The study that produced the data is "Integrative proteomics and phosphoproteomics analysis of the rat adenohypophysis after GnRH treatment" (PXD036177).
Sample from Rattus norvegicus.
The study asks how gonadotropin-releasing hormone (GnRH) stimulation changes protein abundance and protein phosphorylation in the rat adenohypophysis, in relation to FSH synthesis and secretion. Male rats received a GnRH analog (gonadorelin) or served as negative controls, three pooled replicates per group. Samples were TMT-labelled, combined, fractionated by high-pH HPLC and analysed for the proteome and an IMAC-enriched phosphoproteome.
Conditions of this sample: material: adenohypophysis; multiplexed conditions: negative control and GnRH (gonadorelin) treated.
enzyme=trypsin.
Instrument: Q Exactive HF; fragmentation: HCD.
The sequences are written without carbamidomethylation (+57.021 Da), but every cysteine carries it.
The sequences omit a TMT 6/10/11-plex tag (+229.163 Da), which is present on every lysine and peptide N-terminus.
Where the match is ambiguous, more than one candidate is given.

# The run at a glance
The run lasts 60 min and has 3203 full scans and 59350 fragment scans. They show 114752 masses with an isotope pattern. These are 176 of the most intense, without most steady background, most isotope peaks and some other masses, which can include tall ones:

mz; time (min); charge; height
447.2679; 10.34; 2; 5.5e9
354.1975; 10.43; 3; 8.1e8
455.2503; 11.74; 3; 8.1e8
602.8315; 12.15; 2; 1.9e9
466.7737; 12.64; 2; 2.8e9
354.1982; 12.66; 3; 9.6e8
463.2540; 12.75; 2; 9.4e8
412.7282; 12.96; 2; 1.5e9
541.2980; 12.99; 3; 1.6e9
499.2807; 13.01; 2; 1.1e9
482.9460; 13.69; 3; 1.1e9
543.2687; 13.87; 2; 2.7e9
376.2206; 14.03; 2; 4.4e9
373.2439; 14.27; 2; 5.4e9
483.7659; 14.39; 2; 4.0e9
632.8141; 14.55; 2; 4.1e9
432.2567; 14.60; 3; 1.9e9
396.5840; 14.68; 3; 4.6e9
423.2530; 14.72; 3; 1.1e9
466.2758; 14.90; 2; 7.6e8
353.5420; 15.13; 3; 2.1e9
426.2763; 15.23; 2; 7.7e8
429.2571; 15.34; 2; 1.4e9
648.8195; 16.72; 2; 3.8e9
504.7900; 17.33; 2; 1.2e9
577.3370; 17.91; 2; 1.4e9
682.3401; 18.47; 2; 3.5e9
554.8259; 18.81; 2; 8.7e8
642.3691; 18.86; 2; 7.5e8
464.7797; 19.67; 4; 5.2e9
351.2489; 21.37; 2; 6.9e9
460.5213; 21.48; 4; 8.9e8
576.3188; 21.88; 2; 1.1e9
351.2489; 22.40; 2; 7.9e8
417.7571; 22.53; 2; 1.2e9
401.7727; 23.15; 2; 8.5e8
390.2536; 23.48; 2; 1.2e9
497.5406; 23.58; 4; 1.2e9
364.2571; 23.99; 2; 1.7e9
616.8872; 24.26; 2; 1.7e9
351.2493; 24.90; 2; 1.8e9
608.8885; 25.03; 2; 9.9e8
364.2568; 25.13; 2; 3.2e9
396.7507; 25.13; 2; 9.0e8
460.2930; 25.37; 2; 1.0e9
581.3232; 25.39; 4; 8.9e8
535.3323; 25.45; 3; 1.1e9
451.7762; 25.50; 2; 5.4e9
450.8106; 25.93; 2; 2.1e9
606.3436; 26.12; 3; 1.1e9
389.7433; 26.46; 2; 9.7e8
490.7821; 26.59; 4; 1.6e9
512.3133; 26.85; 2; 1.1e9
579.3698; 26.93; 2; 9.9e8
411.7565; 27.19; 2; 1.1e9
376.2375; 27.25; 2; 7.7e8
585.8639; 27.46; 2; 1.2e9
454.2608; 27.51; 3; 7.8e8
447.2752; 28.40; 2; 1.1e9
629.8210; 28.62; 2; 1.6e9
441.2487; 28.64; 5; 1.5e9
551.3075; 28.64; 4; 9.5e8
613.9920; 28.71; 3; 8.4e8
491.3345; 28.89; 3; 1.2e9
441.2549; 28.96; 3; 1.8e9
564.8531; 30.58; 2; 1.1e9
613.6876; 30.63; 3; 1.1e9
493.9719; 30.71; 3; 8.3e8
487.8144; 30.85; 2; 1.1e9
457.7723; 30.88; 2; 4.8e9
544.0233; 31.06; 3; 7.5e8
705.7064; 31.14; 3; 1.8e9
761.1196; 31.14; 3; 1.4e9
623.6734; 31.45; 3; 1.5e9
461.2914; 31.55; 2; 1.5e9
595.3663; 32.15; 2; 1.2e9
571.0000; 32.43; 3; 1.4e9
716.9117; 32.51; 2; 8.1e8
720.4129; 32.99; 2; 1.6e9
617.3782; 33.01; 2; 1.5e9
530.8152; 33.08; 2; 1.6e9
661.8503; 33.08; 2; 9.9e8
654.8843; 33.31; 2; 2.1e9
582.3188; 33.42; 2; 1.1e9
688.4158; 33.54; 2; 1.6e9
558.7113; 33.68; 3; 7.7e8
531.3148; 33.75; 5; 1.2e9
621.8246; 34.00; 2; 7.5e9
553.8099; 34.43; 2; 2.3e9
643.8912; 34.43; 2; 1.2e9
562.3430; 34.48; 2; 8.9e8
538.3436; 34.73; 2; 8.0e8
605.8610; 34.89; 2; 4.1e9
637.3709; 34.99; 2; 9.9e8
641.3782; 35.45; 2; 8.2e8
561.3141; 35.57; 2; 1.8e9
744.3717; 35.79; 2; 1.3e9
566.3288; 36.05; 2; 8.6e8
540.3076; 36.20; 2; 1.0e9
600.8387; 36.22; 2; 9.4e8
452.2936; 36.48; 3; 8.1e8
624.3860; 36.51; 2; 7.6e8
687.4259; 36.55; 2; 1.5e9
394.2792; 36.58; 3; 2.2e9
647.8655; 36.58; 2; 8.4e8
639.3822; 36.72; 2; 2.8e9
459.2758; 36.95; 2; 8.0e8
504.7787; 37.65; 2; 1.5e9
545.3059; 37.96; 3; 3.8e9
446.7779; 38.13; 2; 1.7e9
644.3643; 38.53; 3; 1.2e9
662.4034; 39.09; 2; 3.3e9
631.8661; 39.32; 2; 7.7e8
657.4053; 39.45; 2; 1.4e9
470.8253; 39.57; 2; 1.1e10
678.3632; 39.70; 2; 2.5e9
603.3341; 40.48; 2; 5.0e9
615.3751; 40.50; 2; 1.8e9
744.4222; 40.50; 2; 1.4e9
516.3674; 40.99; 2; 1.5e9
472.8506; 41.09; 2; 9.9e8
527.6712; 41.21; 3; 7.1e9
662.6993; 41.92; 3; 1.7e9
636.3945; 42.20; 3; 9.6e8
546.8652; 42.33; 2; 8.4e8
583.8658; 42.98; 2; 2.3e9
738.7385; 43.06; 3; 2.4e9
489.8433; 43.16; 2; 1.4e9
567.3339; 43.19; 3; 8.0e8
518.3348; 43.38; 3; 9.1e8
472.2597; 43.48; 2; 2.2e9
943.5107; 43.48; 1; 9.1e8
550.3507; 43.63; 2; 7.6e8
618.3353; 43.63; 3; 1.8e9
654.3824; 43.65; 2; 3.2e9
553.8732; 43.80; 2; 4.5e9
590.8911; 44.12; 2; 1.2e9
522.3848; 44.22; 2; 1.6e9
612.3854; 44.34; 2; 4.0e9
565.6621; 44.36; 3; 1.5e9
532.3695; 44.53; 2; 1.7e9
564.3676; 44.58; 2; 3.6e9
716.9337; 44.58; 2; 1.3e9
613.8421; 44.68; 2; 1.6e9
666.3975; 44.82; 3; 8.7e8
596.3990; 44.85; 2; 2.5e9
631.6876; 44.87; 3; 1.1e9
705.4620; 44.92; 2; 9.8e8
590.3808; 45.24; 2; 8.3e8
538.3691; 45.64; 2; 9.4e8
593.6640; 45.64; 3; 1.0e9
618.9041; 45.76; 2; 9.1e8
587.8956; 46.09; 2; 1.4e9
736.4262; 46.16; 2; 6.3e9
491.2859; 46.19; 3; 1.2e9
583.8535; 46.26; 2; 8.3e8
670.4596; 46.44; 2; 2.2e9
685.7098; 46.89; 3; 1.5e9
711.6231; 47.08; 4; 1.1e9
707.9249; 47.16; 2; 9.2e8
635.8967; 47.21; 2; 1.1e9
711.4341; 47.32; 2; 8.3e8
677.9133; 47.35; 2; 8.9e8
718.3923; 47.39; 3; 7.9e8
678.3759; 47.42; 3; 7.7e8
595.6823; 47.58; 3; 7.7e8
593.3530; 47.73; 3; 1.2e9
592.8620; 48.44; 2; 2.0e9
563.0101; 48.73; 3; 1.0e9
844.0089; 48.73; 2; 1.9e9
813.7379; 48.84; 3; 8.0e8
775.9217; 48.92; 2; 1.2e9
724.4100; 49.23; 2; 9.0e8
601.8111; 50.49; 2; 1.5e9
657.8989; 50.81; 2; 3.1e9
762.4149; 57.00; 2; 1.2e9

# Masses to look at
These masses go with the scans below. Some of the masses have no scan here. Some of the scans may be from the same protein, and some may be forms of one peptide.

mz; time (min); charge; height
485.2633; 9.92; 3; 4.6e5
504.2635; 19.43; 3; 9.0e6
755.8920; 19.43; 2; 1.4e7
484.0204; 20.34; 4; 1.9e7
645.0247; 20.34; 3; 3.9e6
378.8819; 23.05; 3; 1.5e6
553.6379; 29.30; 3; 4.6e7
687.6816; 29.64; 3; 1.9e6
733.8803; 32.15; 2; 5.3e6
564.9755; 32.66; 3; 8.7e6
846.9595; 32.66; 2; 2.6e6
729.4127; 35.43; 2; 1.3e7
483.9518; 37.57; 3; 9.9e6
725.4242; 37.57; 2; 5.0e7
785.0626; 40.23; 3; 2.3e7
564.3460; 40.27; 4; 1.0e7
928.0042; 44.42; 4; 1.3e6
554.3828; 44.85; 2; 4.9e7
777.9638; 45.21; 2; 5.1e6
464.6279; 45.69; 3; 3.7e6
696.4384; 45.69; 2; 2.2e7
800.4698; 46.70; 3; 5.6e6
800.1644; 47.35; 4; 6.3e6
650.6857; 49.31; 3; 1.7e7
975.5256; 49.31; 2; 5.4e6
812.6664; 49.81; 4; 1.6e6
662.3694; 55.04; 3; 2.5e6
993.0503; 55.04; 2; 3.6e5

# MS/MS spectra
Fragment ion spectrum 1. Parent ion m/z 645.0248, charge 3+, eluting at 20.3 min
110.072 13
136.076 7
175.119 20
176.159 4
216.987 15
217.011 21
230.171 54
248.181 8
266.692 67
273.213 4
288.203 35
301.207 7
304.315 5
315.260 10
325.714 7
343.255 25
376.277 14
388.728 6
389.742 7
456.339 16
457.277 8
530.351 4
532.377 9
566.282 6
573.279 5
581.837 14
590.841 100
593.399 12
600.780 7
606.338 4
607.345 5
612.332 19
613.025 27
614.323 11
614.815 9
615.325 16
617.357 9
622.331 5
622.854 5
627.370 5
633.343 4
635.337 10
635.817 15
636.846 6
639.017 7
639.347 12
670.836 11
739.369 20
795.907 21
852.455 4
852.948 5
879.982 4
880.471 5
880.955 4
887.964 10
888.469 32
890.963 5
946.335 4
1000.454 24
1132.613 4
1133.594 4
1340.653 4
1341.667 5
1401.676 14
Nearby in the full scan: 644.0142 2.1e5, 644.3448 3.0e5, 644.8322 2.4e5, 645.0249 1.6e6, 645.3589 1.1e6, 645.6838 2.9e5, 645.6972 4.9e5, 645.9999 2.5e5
Peak labels: y1 +R at 175.119 | y2 +K at 532.377 | y2++ at 266.692 | y4++ +ED at 388.728 | y10++ at 670.836 | y11++ +H at 739.369 | y12++ +I at 795.907 | b1 +I at 343.255 | b2 +I at 456.339 | b3 +H at 593.399 | b4++ +G at 325.714 | b6++ +AG at 389.742 | b11 at 1401.676 | b12++ +K at 879.982 | y5-NH3 at 888.469 | a1 at 315.260 | prec-H2O+++ at 639.017 | prec-NH3+++ at 639.347 | H immonium at 110.072 | Y immonium at 136.076 | tag ion at 230.171
Peptide call: IIHGAGYSEEDKR, very strong
From: Guanine nucleotide-binding protein subunit alpha-11 (Gna11, Q9JID2)

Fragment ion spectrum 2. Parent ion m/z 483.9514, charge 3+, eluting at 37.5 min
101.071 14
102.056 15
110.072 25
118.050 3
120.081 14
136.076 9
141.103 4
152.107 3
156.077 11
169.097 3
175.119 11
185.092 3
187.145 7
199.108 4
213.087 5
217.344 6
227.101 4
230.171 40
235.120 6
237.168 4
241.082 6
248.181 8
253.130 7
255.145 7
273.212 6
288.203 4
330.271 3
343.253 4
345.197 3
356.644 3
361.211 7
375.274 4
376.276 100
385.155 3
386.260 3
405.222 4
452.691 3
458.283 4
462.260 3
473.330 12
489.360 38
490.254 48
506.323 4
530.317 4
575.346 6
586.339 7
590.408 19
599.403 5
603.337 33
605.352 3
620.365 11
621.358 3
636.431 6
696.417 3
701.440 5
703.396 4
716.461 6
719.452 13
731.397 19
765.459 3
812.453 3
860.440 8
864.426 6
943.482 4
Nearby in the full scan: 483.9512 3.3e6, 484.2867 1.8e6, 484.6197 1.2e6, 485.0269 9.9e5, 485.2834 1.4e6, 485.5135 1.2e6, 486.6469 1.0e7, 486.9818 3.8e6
Peak labels: y1 +K at 376.276 | y2 +I at 489.360 | y3 +T at 590.408 | y4 +E at 719.452 | b1 +M at 361.211 | b2 +E at 490.254 | b3 +L at 603.337 | b4 +Q at 731.397 | b5 +E at 860.440 | y4-H2O at 701.440 | b6-H2O at 943.482 | a2 at 462.260 | a3 at 575.346 | Q immonium at 101.071 | E immonium at 102.056 | tag ion at 230.171
Peptide call: MELQETIK, very strong
From: NADH dehydrogenase [ubiquinone] 1 alpha subcomplex subunit 6 (Ndufa6, D4A3V2)

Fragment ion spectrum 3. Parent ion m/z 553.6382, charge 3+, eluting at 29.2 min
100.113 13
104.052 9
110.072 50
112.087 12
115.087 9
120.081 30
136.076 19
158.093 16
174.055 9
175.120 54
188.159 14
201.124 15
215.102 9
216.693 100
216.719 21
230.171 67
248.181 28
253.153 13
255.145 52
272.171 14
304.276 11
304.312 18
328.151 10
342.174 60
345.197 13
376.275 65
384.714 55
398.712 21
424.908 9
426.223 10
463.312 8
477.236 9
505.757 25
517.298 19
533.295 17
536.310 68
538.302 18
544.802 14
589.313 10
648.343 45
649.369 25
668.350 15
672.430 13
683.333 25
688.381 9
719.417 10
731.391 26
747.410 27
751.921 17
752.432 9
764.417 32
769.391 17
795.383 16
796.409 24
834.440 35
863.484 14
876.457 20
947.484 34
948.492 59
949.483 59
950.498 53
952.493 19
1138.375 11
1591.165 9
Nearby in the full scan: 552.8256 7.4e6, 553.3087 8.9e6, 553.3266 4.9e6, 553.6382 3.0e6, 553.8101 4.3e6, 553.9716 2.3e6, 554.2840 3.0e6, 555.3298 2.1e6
Peak labels: y1 +K at 376.275 | y2 +C at 536.310 | y4 +DI at 764.417 | y5 +V at 863.484 | y7++ +GI at 517.298 | b1 +D at 345.197 | b5 at 683.333 | b5++ at 342.174 | b6 +I at 796.409 | b6++ at 398.712 | b8++ +VD at 505.757 | H immonium at 110.072 | tag ion at 230.171
Peptide call: DHSGGIVDICK, very strong
From: Endoribonuclease LACTB2 (Lactb2, Q561R9)
Likely co-fragmented peptide: GMVMVSPR [z=2] - y1 at 175.120 | y2 at 272.171 | y5 at 589.313 | b4 at 648.343 | y6 at 688.381 | b5 at 747.410 | b6 at 834.440

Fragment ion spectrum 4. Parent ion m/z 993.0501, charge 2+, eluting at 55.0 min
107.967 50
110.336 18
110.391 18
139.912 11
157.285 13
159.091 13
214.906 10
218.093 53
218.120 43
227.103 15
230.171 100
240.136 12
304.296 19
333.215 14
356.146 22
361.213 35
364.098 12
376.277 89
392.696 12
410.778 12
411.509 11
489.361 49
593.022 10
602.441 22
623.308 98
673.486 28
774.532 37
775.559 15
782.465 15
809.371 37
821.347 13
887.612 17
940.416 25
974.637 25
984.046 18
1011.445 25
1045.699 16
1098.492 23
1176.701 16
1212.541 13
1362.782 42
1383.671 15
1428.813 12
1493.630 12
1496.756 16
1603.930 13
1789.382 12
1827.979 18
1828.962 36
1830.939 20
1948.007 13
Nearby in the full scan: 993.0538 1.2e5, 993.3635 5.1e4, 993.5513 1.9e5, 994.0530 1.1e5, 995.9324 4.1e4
Peak labels: y1 +K at 376.277 | y2 +L at 489.361 | y3 +I at 602.441 | y4 +A at 673.486 | y5 +T at 774.532 | y6 +L at 887.612 | y7 +S at 974.637 | y8 +A at 1045.699 | y9 +M at 1176.701 | y11 +GE at 1362.782 | b1 +M at 361.213 | b3 +FD at 623.308 | b5 +GE at 809.371 | b6 +M at 940.416 | b7 +A at 1011.445 | b8 +S at 1098.492 | b11 +LTA at 1383.671 | b12 +I at 1496.756 | a1 at 333.215 | prec-H2O++ at 984.046 | tag ion at 230.171
Peptide call: MFDGEMASLTAILK, very strong
From: protein-ribulosamine 3-kinase (Fn3krp, F7F739)

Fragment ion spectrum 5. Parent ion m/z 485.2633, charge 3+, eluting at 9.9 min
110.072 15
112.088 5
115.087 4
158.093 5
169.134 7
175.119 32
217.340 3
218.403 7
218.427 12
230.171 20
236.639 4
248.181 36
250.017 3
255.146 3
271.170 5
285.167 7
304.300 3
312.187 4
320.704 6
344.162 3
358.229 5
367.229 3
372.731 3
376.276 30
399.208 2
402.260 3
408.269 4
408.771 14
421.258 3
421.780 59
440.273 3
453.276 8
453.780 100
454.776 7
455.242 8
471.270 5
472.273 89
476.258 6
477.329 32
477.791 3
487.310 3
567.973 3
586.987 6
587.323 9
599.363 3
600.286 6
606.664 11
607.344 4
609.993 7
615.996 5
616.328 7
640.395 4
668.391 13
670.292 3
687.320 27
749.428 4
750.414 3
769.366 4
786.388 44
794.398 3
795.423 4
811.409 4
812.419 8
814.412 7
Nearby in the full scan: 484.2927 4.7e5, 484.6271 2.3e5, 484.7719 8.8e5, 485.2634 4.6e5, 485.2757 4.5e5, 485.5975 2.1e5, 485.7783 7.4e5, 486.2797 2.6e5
Peak labels: y1 +R at 175.119 | y3 +SH at 399.208 | y5 +NS at 600.286 | y6 +S at 687.320 | y6++ at 344.162 | y7 +V at 786.388 | b1 +Q at 358.229 | b2 +N at 472.273 | b4 +PV at 668.391 | y1-NH3 at 158.093 | y6-NH3 at 670.292 | y7-NH3 at 769.366 | b2-NH3 at 455.242 | H immonium at 110.072 | R-NH3 immonium at 112.088 | tag ion at 230.171
Peptide call: QNPVVSNSSHR, very strong
From: Target of myb1 homolog (Chicken) (Tom1, Q5XI21)

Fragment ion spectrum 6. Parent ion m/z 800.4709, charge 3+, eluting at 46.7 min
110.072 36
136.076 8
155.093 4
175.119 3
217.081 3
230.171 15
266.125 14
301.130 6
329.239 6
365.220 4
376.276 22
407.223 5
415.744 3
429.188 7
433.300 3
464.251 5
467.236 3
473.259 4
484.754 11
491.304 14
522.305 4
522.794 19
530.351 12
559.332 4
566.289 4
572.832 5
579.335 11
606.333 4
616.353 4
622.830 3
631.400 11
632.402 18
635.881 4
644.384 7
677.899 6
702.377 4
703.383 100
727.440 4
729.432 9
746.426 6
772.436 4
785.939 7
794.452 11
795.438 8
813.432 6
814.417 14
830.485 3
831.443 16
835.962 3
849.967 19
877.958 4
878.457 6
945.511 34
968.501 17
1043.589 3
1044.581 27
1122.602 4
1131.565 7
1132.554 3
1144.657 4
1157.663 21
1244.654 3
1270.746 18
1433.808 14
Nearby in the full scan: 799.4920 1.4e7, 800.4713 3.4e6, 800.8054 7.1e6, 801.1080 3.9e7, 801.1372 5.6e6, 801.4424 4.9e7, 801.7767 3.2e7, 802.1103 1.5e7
Peak labels: y1 +K at 376.276 | y2 +G at 433.300 | y3 +P at 530.351 | y4 +T at 631.400 | y5 +D at 746.426 | b7++ at 522.305 | b8 +T at 1144.657 | b8++ at 572.832 | b10++ +PL at 677.899 | b11++ +V at 727.440 | tag ion at 230.171
Peptide call: RESQSILTPLVSLDTPGK, strong
From: Glyoxalase domain-containing protein 4 (Glod4, Q5I0D1)
Likely co-fragmented peptide: VTEGLTDVILYHQPDDK [z=3] - y2 at 491.304 | b3 at 559.332 | y3 at 606.333 | b4 at 616.353 | y4 at 703.383 | b5 at 729.432 | b6 at 830.485 | y5 at 831.443 | b7 at 945.511 | y6 at 968.501 | b8 at 1044.581 | y7 at 1131.565 | b9 at 1157.663 | y8 at 1244.654 | b10 at 1270.746 | b11 at 1433.808

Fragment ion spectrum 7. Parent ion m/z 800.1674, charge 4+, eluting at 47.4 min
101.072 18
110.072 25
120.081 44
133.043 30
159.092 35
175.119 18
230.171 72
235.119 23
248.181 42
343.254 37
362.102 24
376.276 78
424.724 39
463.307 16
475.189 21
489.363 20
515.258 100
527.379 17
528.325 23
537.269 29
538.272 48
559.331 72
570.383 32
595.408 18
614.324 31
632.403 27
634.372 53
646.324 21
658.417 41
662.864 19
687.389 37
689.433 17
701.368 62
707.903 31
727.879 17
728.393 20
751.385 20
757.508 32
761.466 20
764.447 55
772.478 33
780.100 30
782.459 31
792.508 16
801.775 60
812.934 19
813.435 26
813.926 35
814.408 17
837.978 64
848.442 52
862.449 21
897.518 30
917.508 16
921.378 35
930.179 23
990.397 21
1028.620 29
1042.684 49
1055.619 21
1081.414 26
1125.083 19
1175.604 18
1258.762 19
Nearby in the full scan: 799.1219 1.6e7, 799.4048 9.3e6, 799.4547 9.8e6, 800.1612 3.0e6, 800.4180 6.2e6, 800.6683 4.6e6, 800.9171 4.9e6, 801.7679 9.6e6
Peak labels: y1 +R at 175.119 | y4 +PNE at 515.258 | y5 +V at 614.324 | y6 +H at 751.385 | y7 +P at 848.442 | y7++ at 424.724 | b5++ at 528.325 | b7++ +PD at 634.372 | b8++ +F at 707.903 | b9++ +I at 764.447 | b10++ +F at 837.978 | b15++ at 1125.083 | b16++ +T at 1175.604 | H immonium at 110.072 | F immonium at 120.081 | W immonium at 159.092 | tag ion at 230.171
Peptide call: EIEPKPDFIFWTGDDTPHVPNER, strong
From: Acid sphingomyelinase-like phosphodiesterase (Smpdl3b, Q4V7D9)

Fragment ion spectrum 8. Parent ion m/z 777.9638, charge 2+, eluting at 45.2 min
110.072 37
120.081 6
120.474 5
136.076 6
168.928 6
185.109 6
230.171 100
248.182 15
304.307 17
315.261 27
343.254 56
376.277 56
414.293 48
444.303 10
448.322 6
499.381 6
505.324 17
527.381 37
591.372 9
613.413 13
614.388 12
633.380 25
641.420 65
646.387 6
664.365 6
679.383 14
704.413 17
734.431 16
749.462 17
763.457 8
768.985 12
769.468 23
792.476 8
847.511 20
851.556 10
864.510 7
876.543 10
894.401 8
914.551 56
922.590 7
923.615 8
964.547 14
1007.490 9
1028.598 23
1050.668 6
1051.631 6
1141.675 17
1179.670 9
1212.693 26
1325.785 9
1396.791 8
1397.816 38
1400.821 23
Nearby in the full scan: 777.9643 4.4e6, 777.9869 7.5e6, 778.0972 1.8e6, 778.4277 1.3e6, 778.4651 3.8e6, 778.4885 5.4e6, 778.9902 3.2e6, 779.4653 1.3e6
Peak labels: y1 +K at 376.277 | y2 +E at 505.324 | y4 +SS at 679.383 | y5 +L at 792.476 | y7 +TA at 964.547 | b1 +I at 343.254 | b2 +T at 444.303 | b3 +F at 591.372 | b5 +TA at 763.457 | b6 +L at 876.543 | a1 at 315.261 | F immonium at 120.081 | tag ion at 230.171
Peptide call: ITFTALSSEK, very strong
From: protein-ribulosamine 3-kinase (Fn3krp, F7F739)
Likely co-fragmented peptide: LALNPLAQEK [z=2] - b2 at 414.293 | y3 at 633.380 | b4 at 641.420 | y4 at 704.413 | b6 at 851.556 | y6 at 914.551 | b7 at 922.590 | y7 at 1028.598 | y8 at 1141.675

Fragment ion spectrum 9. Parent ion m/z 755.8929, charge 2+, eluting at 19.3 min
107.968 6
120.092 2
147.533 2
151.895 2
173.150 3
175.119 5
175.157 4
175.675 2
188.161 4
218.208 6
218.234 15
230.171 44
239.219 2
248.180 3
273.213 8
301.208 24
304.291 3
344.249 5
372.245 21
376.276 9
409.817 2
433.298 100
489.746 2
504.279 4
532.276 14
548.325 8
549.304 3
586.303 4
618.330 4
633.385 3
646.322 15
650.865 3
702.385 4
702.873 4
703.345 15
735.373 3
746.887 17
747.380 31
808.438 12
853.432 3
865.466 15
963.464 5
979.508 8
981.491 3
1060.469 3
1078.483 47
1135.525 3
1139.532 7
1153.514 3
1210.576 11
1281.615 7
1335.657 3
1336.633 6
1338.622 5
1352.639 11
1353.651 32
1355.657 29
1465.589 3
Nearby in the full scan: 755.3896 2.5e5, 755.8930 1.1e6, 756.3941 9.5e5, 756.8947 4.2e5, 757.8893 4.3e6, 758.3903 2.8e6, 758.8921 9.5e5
Peak labels: y1 +K at 376.276 | y2 +G at 433.298 | y3 +D at 548.325 | y5 +PY at 808.438 | y6 +G at 865.466 | y7 +N at 979.508 | y8 +C at 1139.532 | y9 +A at 1210.576 | b1 +A at 301.208 | b2 +A at 372.245 | b3 +C at 532.276 | b4 +N at 646.322 | b5 +G at 703.345 | b7 +PY at 963.464 | b8 +D at 1078.483 | b8-H2O at 1060.469 | a1 at 273.213 | a2 at 344.249 | a3 at 504.279 | prec-H2O++ at 746.887 | prec-NH3++ at 747.380 | tag ion at 230.171
Peptide call: AACNGPYDGK, very strong
From: Glyoxalase domain-containing protein 4 (Glod4, Q5I0D1)

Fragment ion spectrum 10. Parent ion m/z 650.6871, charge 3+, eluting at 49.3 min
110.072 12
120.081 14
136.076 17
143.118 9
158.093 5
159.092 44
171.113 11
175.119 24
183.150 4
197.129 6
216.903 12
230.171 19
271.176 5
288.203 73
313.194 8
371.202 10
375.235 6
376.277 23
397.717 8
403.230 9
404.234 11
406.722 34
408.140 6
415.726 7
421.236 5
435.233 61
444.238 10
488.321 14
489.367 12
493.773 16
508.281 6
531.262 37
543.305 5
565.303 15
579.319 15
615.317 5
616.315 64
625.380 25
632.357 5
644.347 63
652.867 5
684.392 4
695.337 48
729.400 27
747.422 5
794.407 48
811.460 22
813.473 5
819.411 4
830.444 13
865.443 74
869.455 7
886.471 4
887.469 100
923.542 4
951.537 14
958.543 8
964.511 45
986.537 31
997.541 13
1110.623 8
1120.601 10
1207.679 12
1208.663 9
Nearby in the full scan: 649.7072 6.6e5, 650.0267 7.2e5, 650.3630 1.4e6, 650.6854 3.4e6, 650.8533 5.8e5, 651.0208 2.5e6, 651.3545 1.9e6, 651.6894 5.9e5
Peak labels: y1 +R at 175.119 | y2 +L at 288.203 | y3 +D at 403.230 | y5 +YE at 695.337 | y6 +V at 794.407 | y7 +A at 865.443 | y8 +V at 964.511 | y10 +GV at 1120.601 | b2 +SS at 404.234 | b4 +PD at 616.315 | b5 +L at 729.400 | b6 +T at 830.444 | b7 +G at 887.469 | b8 +V at 986.537 | y1-NH3 at 158.093 | y2-NH3 at 271.176 | b7-H2O at 869.455 | a8 at 958.543 | int VA-CO at 143.118 | int VA at 171.113 | int YED at 408.140 | Y immonium at 136.076 | tag ion at 230.171
Peptide call: SSPDLTGVVAVYEDLR, very strong
From: Target of myb1 homolog (Chicken) (Tom1, Q5XI21)

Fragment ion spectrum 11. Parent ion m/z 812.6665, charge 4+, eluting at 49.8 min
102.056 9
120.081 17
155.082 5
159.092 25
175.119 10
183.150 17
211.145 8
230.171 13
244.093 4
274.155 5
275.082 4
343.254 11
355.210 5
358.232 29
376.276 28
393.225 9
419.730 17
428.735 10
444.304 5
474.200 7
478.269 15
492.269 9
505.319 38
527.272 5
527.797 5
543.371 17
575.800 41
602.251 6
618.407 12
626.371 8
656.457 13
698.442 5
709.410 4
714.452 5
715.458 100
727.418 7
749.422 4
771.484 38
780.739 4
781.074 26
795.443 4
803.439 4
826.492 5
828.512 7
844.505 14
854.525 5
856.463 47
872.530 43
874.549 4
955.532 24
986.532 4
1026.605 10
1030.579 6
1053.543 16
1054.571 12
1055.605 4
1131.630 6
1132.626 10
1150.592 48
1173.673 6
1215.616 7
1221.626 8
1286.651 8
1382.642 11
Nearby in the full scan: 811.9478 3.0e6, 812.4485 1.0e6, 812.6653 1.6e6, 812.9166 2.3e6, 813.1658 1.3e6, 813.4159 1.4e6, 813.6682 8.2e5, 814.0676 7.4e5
Peak labels: y1 +K at 376.276 | y2 +E at 505.319 | y3 +I at 618.407 | y4 +P at 715.458 | y4++ at 358.232 | y5 +E at 844.505 | y6 +W at 1030.579 | b1 +L at 343.254 | b2 +T at 444.304 | b3 +V at 543.371 | b4 +I at 656.457 | b5 +D at 771.484 | b6 +T at 872.530 | b8 +PG at 1026.605 | b9 +F at 1173.673 | y5-H2O at 826.492 | y8-H2O at 1286.651 | b6-H2O at 854.525 | int PG at 155.082 | int PI-CO at 183.150 | int PI at 211.145 | int DQ at 244.093 | int NC at 275.082 | int PGFGD at 474.200 | E immonium at 102.056 | F immonium at 120.081 | W immonium at 159.092 | tag ion at 230.171
Peptide call: LTVIDTPGFGDQINNENCWEPIEK, very strong
From: Neuronal-specific septin-3 (Septin3, Q9WU34)

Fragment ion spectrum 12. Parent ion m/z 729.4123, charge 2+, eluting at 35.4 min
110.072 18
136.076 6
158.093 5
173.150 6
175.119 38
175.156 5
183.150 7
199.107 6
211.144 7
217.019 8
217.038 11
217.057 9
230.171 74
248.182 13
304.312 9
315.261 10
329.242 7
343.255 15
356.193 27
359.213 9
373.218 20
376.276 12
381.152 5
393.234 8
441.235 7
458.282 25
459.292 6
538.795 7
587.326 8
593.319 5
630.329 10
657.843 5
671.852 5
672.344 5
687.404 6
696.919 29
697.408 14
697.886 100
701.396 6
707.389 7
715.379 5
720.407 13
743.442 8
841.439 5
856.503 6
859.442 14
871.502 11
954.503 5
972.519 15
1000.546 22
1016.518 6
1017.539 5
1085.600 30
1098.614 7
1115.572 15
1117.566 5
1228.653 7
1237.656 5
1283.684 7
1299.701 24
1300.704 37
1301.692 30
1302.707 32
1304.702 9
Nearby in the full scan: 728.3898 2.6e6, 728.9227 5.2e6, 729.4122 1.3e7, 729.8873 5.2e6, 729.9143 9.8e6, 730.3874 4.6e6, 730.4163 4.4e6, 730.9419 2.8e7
Peak labels: y1 +R at 175.119 | y3 +PT at 373.218 | y7 at 743.442 | y8 +Q at 871.502 | y9 +E at 1000.546 | y10 +D at 1115.572 | b1 +L at 343.255 | b2 +D at 458.282 | b3 +E at 587.326 | b4 +Q at 715.379 | b6 +GS at 859.442 | b7 +I at 972.519 | b8 +I at 1085.600 | y1-NH3 at 158.093 | y3-NH3 at 356.193 | b7-H2O at 954.503 | a1 at 315.261 | prec-H2O++ at 720.407 | tag ion at 230.171
Peptide call: LDEQGSIIPTR, very strong
From: Anaphase-promoting complex subunit 4 (Anapc4, A0ABK0LM14)

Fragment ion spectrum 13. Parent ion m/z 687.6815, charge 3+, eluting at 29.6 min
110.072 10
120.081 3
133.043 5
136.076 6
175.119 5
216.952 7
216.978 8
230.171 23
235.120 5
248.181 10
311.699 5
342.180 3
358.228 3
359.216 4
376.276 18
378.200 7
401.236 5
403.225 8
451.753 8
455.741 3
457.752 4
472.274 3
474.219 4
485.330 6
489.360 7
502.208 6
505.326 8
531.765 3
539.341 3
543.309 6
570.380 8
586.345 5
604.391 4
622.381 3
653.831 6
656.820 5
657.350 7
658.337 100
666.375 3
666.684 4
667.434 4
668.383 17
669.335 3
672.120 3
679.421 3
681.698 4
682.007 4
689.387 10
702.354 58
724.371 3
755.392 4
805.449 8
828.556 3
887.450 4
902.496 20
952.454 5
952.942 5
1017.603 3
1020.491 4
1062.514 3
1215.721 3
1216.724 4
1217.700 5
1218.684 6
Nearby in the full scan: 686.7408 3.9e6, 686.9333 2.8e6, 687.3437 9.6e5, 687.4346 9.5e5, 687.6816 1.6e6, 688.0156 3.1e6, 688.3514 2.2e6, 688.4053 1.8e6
Peak labels: y1 +K at 376.276 | y2 +E at 505.326 | y3 +Y at 668.383 | y4 +H at 805.449 | y4++ at 403.225 | y5 +P at 902.496 | y5++ at 451.753 | y6++ +C at 531.765 | y8++ +PF at 653.831 | y9++ +P at 702.354 | b3 +GGG at 401.236 | b4 +A at 472.274 | b5 +A at 543.309 | b6 +D at 658.337 | b7 +P at 755.392 | prec-NH3+++ at 682.007 | int PH at 235.120 | int PPF at 342.180 | H immonium at 110.072 | F immonium at 120.081 | C(cam) immonium at 133.043 | Y immonium at 136.076 | tag ion at 230.171
Peptide call: GGGAADPPFCPHYEK, very strong
From: Ephrin B3 (Efnb3, A0ABK0LLF6)

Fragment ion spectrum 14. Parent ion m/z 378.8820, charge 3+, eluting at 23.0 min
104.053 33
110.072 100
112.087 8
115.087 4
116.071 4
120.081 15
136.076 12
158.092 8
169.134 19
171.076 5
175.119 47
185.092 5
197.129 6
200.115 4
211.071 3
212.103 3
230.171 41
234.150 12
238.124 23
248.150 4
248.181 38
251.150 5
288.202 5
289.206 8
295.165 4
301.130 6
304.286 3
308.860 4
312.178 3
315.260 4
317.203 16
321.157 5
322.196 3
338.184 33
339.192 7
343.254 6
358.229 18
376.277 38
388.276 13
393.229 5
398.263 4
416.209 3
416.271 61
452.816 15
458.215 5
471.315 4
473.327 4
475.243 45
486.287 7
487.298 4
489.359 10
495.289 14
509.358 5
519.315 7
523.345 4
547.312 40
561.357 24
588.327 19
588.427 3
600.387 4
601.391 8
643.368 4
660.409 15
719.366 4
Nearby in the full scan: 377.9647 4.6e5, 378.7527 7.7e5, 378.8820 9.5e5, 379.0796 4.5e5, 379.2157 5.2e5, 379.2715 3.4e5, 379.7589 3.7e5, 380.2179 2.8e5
Peak labels: y1 +R at 175.119 | y2 +Y at 338.184 | y3 +H at 475.243 | y3++ at 238.124 | y4 +L at 588.327 | y5 +M at 719.366 | b1 +S at 317.203 | b2 +V at 416.271 | b3 +M at 547.312 | y1-NH3 at 158.092 | y2-NH3 at 321.157 | y3-NH3 at 458.215 | b2-H2O at 398.263 | a1 at 289.206 | a2 at 388.276 | a3 at 519.315 | int LH at 251.150 | int HY at 301.130 | M immonium at 104.053 | H immonium at 110.072 | R-NH3 immonium at 112.087 | Y immonium at 136.076 | tag ion at 230.171
Peptide call: SVMLHYR, very strong
From: Seipin (Bscl2, Q5FVJ6)

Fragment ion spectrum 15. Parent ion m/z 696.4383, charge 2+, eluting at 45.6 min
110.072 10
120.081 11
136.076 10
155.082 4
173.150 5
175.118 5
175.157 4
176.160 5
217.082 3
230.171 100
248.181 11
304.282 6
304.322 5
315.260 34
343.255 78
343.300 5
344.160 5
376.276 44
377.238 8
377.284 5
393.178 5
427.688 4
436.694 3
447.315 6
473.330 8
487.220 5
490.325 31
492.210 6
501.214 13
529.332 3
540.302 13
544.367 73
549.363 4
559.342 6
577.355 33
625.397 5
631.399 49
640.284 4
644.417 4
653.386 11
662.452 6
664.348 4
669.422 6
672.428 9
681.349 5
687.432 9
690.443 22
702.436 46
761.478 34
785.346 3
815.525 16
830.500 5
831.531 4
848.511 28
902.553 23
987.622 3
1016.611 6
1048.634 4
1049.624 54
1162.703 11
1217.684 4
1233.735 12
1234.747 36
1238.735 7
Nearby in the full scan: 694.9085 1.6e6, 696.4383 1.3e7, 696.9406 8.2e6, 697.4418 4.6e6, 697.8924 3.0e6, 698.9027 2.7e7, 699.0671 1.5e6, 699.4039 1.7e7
Peak labels: y1 +K at 376.276 | y2 +A at 447.315 | y3 +P at 544.367 | y4 +S at 631.399 | y5 +A at 702.436 | y6 +I at 815.525 | y7 +S at 902.553 | y8 +F at 1049.624 | b1 +I at 343.255 | b2 +F at 490.325 | b3 +S at 577.355 | b4 +I at 690.443 | b5 +A at 761.478 | b6 +S at 848.511 | b8 +PA at 1016.611 | b3-H2O at 559.342 | b4-H2O at 672.428 | b6-H2O at 830.500 | a1 at 315.260 | a3 at 549.363 | prec-H2O++ at 687.432 | F immonium at 120.081 | tag ion at 230.171
Peptide call: IFSIASPAK, very strong
From: Endoribonuclease LACTB2 (Lactb2, Q561R9)

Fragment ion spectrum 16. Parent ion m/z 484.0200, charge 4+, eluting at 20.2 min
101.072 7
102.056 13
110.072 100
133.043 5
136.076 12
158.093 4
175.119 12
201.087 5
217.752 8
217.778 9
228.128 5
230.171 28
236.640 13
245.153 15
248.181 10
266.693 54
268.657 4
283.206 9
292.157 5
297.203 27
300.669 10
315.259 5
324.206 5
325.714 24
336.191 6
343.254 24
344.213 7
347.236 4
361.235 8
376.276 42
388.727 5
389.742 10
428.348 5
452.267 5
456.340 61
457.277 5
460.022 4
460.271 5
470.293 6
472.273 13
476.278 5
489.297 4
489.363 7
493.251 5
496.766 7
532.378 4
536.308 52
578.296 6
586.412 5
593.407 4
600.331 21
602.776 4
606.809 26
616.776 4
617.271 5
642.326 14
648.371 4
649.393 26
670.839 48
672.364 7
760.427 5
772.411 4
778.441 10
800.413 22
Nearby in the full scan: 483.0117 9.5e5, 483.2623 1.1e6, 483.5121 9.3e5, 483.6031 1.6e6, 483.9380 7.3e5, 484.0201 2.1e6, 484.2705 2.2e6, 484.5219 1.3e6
The same neutral mass as scan 1, at another charge and at about the same time. The peaks in common include that scan's b2, b4++, b6++, y1, y2, y2++, y4++ and y10++.
Peak labels: y1 +R at 175.119 | y2 +K at 532.378 | y2++ at 266.693 | y3++ +D at 324.206 | y4++ +E at 388.727 | y6++ +SE at 496.766 | y7++ +Y at 578.296 | y8++ +G at 606.809 | y9++ +A at 642.326 | y10++ +G at 670.839 | y11+++ +H at 493.251 | b1 +I at 343.254 | b2 +I at 456.340 | b3++ +H at 297.203 | b4++ +G at 325.714 | b5++ +A at 361.235 | b6++ +G at 389.742 | y1-NH3 at 158.093 | a1 at 315.259 | a2 at 428.348 | E immonium at 102.056 | H immonium at 110.072 | Y immonium at 136.076 | tag ion at 230.171
Peptide call: IIHGAGYSEEDKR, very strong
From: Guanine nucleotide-binding protein subunit alpha-11 (Gna11, Q9JID2)

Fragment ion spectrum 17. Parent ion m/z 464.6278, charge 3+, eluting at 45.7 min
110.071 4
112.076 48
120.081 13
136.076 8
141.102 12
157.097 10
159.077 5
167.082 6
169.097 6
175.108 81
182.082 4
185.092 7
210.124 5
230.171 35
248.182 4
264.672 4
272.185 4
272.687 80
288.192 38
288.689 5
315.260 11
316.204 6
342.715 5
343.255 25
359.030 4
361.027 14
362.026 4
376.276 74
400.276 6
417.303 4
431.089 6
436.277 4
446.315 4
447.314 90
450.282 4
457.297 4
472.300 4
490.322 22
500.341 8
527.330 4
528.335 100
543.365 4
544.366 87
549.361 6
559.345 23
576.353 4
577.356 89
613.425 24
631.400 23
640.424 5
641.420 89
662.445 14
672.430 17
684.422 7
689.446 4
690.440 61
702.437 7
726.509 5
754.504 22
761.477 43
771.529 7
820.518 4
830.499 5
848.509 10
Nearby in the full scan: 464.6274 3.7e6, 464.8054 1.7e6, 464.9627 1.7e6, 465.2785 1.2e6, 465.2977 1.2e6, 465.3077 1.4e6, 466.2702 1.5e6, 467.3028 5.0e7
Same neutral mass as scan 15, in a different charge state and at about the same time. Shared peaks include scan 15's b4, b5, b6, y1, y2, y3, y4 and y5.
Peak labels: y1 +K at 376.276 | y2 +A at 447.314 | y3 +P at 544.366 | y3++ at 272.687 | y4 +S at 631.400 | y4++ at 316.204 | y5 +A at 702.437 | b1 +I at 343.255 | b2 +F at 490.322 | b3 +S at 577.356 | b4 +I at 690.440 | b5 +A at 761.477 | b6 +S at 848.509 | y5-H2O at 684.422 | y5-H2O++ at 342.715 | b3-H2O at 559.345 | b4-H2O at 672.430 | b6-H2O at 830.499 | a1 at 315.260 | a3 at 549.361 | a4 at 662.445 | a6 at 820.518 | int PA-CO at 141.102 | int SP-CO at 157.097 | int AS at 159.077 | int SP-H2O at 167.082 | int PA at 169.097 | int SP at 185.092 | F immonium at 120.081 | tag ion at 230.171
Peptide call: IFSIASPAK, very strong
From: Endoribonuclease LACTB2 (Lactb2, Q561R9)

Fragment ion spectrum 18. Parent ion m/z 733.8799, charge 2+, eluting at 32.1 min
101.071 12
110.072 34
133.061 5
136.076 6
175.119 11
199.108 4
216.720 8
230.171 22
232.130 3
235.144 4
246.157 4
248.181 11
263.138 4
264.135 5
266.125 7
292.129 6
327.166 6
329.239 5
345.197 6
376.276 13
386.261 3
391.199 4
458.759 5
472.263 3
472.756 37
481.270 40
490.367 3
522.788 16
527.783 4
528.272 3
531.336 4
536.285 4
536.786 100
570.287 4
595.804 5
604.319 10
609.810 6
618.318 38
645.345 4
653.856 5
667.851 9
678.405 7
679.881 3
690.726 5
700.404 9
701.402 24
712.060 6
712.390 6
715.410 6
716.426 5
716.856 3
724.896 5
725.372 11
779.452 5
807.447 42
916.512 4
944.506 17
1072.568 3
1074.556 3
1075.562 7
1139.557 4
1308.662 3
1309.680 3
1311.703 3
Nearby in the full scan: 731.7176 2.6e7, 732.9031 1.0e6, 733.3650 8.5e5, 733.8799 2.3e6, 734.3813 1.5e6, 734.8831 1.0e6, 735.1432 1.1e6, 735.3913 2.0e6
Peak labels: y1 +N at 133.061 | y2 +V at 232.130 | b1 +V at 329.239 | b3 +TT at 531.336 | b4 +F at 678.405 | b5 +E at 807.447 | b6 +H at 944.506 | b6++ at 472.756 | b7 +Q at 1072.568 | b7++ at 536.786 | b8++ +Y at 618.318 | b9++ +V at 667.851 | b7-H2O++ at 527.783 | b7-NH3++ at 528.272 | b8-NH3++ at 609.810 | a5 at 779.452 | a6 at 916.512 | prec-NH3++ at 725.372 | int YV-CO at 235.144 | int YV at 263.138 | int QY-CO at 264.135 | int HQ at 266.125 | int QY at 292.129 | int QYV at 391.199 | Q immonium at 101.071 | H immonium at 110.072 | Y immonium at 136.076 | tag ion at 230.171
Peptide call: VTTFEHQYVN, very strong
From: Guanine nucleotide-binding protein subunit alpha-11 (Gna11, Q9JID2)

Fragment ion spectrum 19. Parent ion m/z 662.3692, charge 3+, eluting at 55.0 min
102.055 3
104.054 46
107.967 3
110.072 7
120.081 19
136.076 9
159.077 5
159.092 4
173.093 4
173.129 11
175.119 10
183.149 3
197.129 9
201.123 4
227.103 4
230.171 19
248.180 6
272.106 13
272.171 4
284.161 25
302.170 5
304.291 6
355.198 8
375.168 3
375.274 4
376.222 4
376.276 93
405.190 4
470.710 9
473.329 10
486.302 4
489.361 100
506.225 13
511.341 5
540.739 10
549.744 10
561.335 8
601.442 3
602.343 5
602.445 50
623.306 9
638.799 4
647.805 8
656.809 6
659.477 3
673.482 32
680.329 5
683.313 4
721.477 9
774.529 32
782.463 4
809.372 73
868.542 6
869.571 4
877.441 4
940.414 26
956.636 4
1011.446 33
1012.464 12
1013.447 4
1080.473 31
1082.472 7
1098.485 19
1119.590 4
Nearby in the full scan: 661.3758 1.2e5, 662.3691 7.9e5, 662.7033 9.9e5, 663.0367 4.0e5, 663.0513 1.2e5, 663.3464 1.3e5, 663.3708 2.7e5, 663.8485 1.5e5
Same neutral mass as scan 4, at another charge and at about the same time. The peaks in common include scan 4's b6, b7, b8, y1, y2, y3, y4 and y5.
Peak labels: y1 +K at 376.276 | y2 +L at 489.361 | y3 +I at 602.445 | y4 +A at 673.482 | y5 +T at 774.529 | b3 +MFD at 623.306 | b4 +G at 680.329 | b5 +E at 809.372 | b6 +M at 940.414 | b7 +A at 1011.446 | b8 +S at 1098.485 | y7-H2O at 956.636 | b8-H2O at 1080.473 | int AS at 159.077 | int TA at 173.093 | int SL-CO at 173.129 | int SL at 201.123 | int SLT-H2O at 284.161 | int SLT at 302.170 | E immonium at 102.055 | M immonium at 104.054 | F immonium at 120.081 | tag ion at 230.171
Peptide call: MFDGEMASLTAILK, very strong
From: protein-ribulosamine 3-kinase (Fn3krp, F7F739)

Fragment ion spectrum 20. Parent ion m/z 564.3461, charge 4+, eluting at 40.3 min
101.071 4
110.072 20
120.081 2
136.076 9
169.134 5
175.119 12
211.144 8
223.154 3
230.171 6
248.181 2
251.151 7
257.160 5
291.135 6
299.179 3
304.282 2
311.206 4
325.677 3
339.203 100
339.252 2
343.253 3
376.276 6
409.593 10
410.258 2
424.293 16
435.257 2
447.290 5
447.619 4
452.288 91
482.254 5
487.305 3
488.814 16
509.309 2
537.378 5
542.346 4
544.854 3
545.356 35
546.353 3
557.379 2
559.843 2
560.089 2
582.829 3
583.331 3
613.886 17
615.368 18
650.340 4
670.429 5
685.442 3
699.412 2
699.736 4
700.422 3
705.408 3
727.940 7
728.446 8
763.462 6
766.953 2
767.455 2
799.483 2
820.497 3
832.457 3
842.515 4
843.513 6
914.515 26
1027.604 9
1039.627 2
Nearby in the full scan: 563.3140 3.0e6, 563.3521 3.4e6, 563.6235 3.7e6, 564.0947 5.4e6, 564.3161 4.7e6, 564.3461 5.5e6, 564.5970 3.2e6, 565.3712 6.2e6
Peak labels: y1 +K at 376.276 | y3++ +NK at 424.293 | y4++ +E at 488.814 | y5++ +L at 545.356 | y6++ +H at 613.886 | y6+++ at 409.593 | y7++ +L at 670.429 | y7+++ at 447.290 | y8++ +D at 727.940 | y9++ +A at 763.462 | y9+++ at 509.309 | b1 +L at 343.253 | b3 +GS at 487.305 | b4 +Q at 615.368 | b5 +L at 728.446 | b6 +A at 799.483 | b7 +D at 914.515 | b8 +L at 1027.604 | b9++ +H at 582.829 | prec-NH3++++ at 559.843 | Q immonium at 101.071 | H immonium at 110.072 | tag ion at 230.171 | prec-NH3++++ 13C at 560.089 | b9++ 13C at 583.331
Peptide call: LGSQLADLHLENKK at M+1, very strong
From: protein-ribulosamine 3-kinase (Fn3krp, F7F739)

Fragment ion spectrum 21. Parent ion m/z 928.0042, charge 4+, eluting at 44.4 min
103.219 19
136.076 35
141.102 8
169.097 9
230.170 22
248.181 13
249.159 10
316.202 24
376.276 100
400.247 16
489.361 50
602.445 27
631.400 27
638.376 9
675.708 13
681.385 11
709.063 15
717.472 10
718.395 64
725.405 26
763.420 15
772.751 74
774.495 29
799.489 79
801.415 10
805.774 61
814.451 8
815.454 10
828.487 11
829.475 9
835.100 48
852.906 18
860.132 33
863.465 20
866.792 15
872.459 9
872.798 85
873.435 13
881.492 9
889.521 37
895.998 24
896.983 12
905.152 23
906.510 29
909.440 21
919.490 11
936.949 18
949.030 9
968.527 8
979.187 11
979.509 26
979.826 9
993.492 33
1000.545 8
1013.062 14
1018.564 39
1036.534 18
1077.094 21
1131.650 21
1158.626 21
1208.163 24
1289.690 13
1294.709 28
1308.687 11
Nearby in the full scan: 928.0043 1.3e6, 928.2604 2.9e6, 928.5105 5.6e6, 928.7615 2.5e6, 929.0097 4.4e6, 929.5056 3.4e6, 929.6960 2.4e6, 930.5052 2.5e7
Peak labels: y1 +K at 376.276 | y2 +I at 489.361 | y3 +L at 602.445 | y4 +D at 717.472 | y5 +G at 774.495 | y6 +D at 889.521 | y7 +E at 1018.564 | y8 +I at 1131.650 | y9 +Y at 1294.709 | b13++ at 949.030 | b14++ +Q at 1013.062 | b14+++ at 675.708 | b15++ +Q at 1077.094 | b15+++ at 718.395 | b16++ +Y at 1158.626 | b16+++ at 772.751 | b17++ +V at 1208.163 | b17+++ at 805.774 | b18++ +Y at 1289.690 | b18+++ at 860.132 | b21+++ +IED at 979.187 | b23+++ +GD at 1036.534 | y7-H2O at 1000.545 | Y immonium at 136.076 | tag ion at 230.170
Peptide call: RNPQKEEIIGSGEQQYVYIEDGDLIK, strong
From: Endoribonuclease LACTB2 (Lactb2, Q561R9)

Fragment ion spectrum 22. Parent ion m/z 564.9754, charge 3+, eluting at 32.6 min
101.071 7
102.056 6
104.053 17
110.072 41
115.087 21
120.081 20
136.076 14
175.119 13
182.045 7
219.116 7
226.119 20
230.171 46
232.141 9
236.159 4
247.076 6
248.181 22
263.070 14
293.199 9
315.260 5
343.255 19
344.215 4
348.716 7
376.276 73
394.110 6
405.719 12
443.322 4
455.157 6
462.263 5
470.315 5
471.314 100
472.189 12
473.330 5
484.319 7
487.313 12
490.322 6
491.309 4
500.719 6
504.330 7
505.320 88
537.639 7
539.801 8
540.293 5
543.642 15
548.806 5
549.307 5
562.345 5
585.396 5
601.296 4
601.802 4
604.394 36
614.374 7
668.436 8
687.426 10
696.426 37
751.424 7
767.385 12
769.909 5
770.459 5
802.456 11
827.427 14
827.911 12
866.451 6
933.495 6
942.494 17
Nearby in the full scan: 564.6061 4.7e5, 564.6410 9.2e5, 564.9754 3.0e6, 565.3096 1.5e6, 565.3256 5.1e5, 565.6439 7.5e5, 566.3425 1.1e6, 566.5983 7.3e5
Peak labels: y1 +K at 376.276 | y2 +E at 505.320 | y3 +V at 604.394 | y4 +M(+15.99) at 751.424 | y5 +D at 866.451 | b1 +I at 343.255 | b2 +Q at 471.314 | b4 +PQ at 696.426 | b6 +MD at 942.494 | y2-H2O at 487.313 | y4-CH4SO at 687.426 | y5-CH4SO at 802.456 | y6-CH4SO at 933.495 | a1 at 315.260 | a2 at 443.322 | prec-CH4SO+++ at 543.642 | int QP at 226.119 | int MD at 247.076 | int DM(+15.99) at 263.070 | int MDM(+15.99) at 394.110 | int PQMD at 472.189 | Q immonium at 101.071 | E immonium at 102.056 | M immonium at 104.053 | tag ion at 230.171
Peptide call: IQPQMDM(+15.99)VEK, very strong
From: protein-ribulosamine 3-kinase (Fn3krp, F7F739)

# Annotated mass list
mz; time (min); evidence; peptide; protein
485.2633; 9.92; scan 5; QNPVVSNSSHR; Tom1
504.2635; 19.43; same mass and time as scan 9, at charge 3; AACNGPYDGK; Glod4
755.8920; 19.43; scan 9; AACNGPYDGK; Glod4
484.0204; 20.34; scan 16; IIHGAGYSEEDKR; Gna11
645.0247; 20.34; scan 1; IIHGAGYSEEDKR; Gna11
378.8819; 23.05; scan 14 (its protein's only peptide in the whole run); SVMLHYR; Bscl2 (rests on one peptide)
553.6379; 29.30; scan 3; DHSGGIVDICK; Lactb2
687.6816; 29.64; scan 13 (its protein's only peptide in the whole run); GGGAADPPFCPHYEK; Efnb3 (rests on one peptide)
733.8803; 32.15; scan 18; VTTFEHQYVN; Gna11
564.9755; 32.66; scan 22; IQPQMDM(+15.99)VEK; Fn3krp
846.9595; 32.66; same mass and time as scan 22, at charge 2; IQPQMDM(+15.99)VEK; Fn3krp
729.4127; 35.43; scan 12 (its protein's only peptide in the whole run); LDEQGSIIPTR; Anapc4 (rests on one peptide)
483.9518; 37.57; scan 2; MELQETIK; Ndufa6
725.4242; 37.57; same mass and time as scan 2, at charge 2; MELQETIK; Ndufa6
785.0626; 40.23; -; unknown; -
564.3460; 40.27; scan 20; LGSQLADLHLENKK at M+1; Fn3krp
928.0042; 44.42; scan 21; RNPQKEEIIGSGEQQYVYIEDGDLIK; Lactb2
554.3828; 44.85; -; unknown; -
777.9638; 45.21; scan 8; ITFTALSSEK; Fn3krp
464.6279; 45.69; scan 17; IFSIASPAK; Lactb2
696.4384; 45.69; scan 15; IFSIASPAK; Lactb2
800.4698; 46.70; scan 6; RESQSILTPLVSLDTPGK; Glod4
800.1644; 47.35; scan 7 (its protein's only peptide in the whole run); EIEPKPDFIFWTGDDTPHVPNER; Smpdl3b (rests on one peptide)
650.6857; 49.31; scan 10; SSPDLTGVVAVYEDLR; Tom1
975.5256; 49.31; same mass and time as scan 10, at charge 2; SSPDLTGVVAVYEDLR; Tom1
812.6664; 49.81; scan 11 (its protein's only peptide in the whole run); LTVIDTPGFGDQINNENCWEPIEK; Septin3 (rests on one peptide)
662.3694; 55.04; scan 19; MFDGEMASLTAILK; Fn3krp
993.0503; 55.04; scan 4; MFDGEMASLTAILK; Fn3krp

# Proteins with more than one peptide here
- Scans 1, 16 and 18: 2 peptides of Guanine nucleotide-binding protein subunit alpha-11 (Gna11, Q9JID2). These scans cover residues 61-73 and 121-130 of its 359 residues.
- Scans 3, 15, 17 and 21: 3 peptides of Endoribonuclease LACTB2 (Lactb2, Q561R9). These scans cover residues 81-91, 106-131 and 274-282 of its 288 residues.
- Scans 4, 8, 19, 20 and 22: 4 peptides of protein-ribulosamine 3-kinase (Fn3krp, F7F739). These scans cover residues 143-152, 577-590, 629-642 and 699-708 of its 835 residues.
- Scans 5 and 10: 2 peptides of Target of myb1 homolog (Chicken) (Tom1, Q5XI21). These scans cover residues 130-145 and 178-188 of its 492 residues.
- Scans 6 and 9: 2 peptides of Glyoxalase domain-containing protein 4 (Glod4, Q5I0D1). These scans cover residues 43-52 and 220-237 of its 298 residues.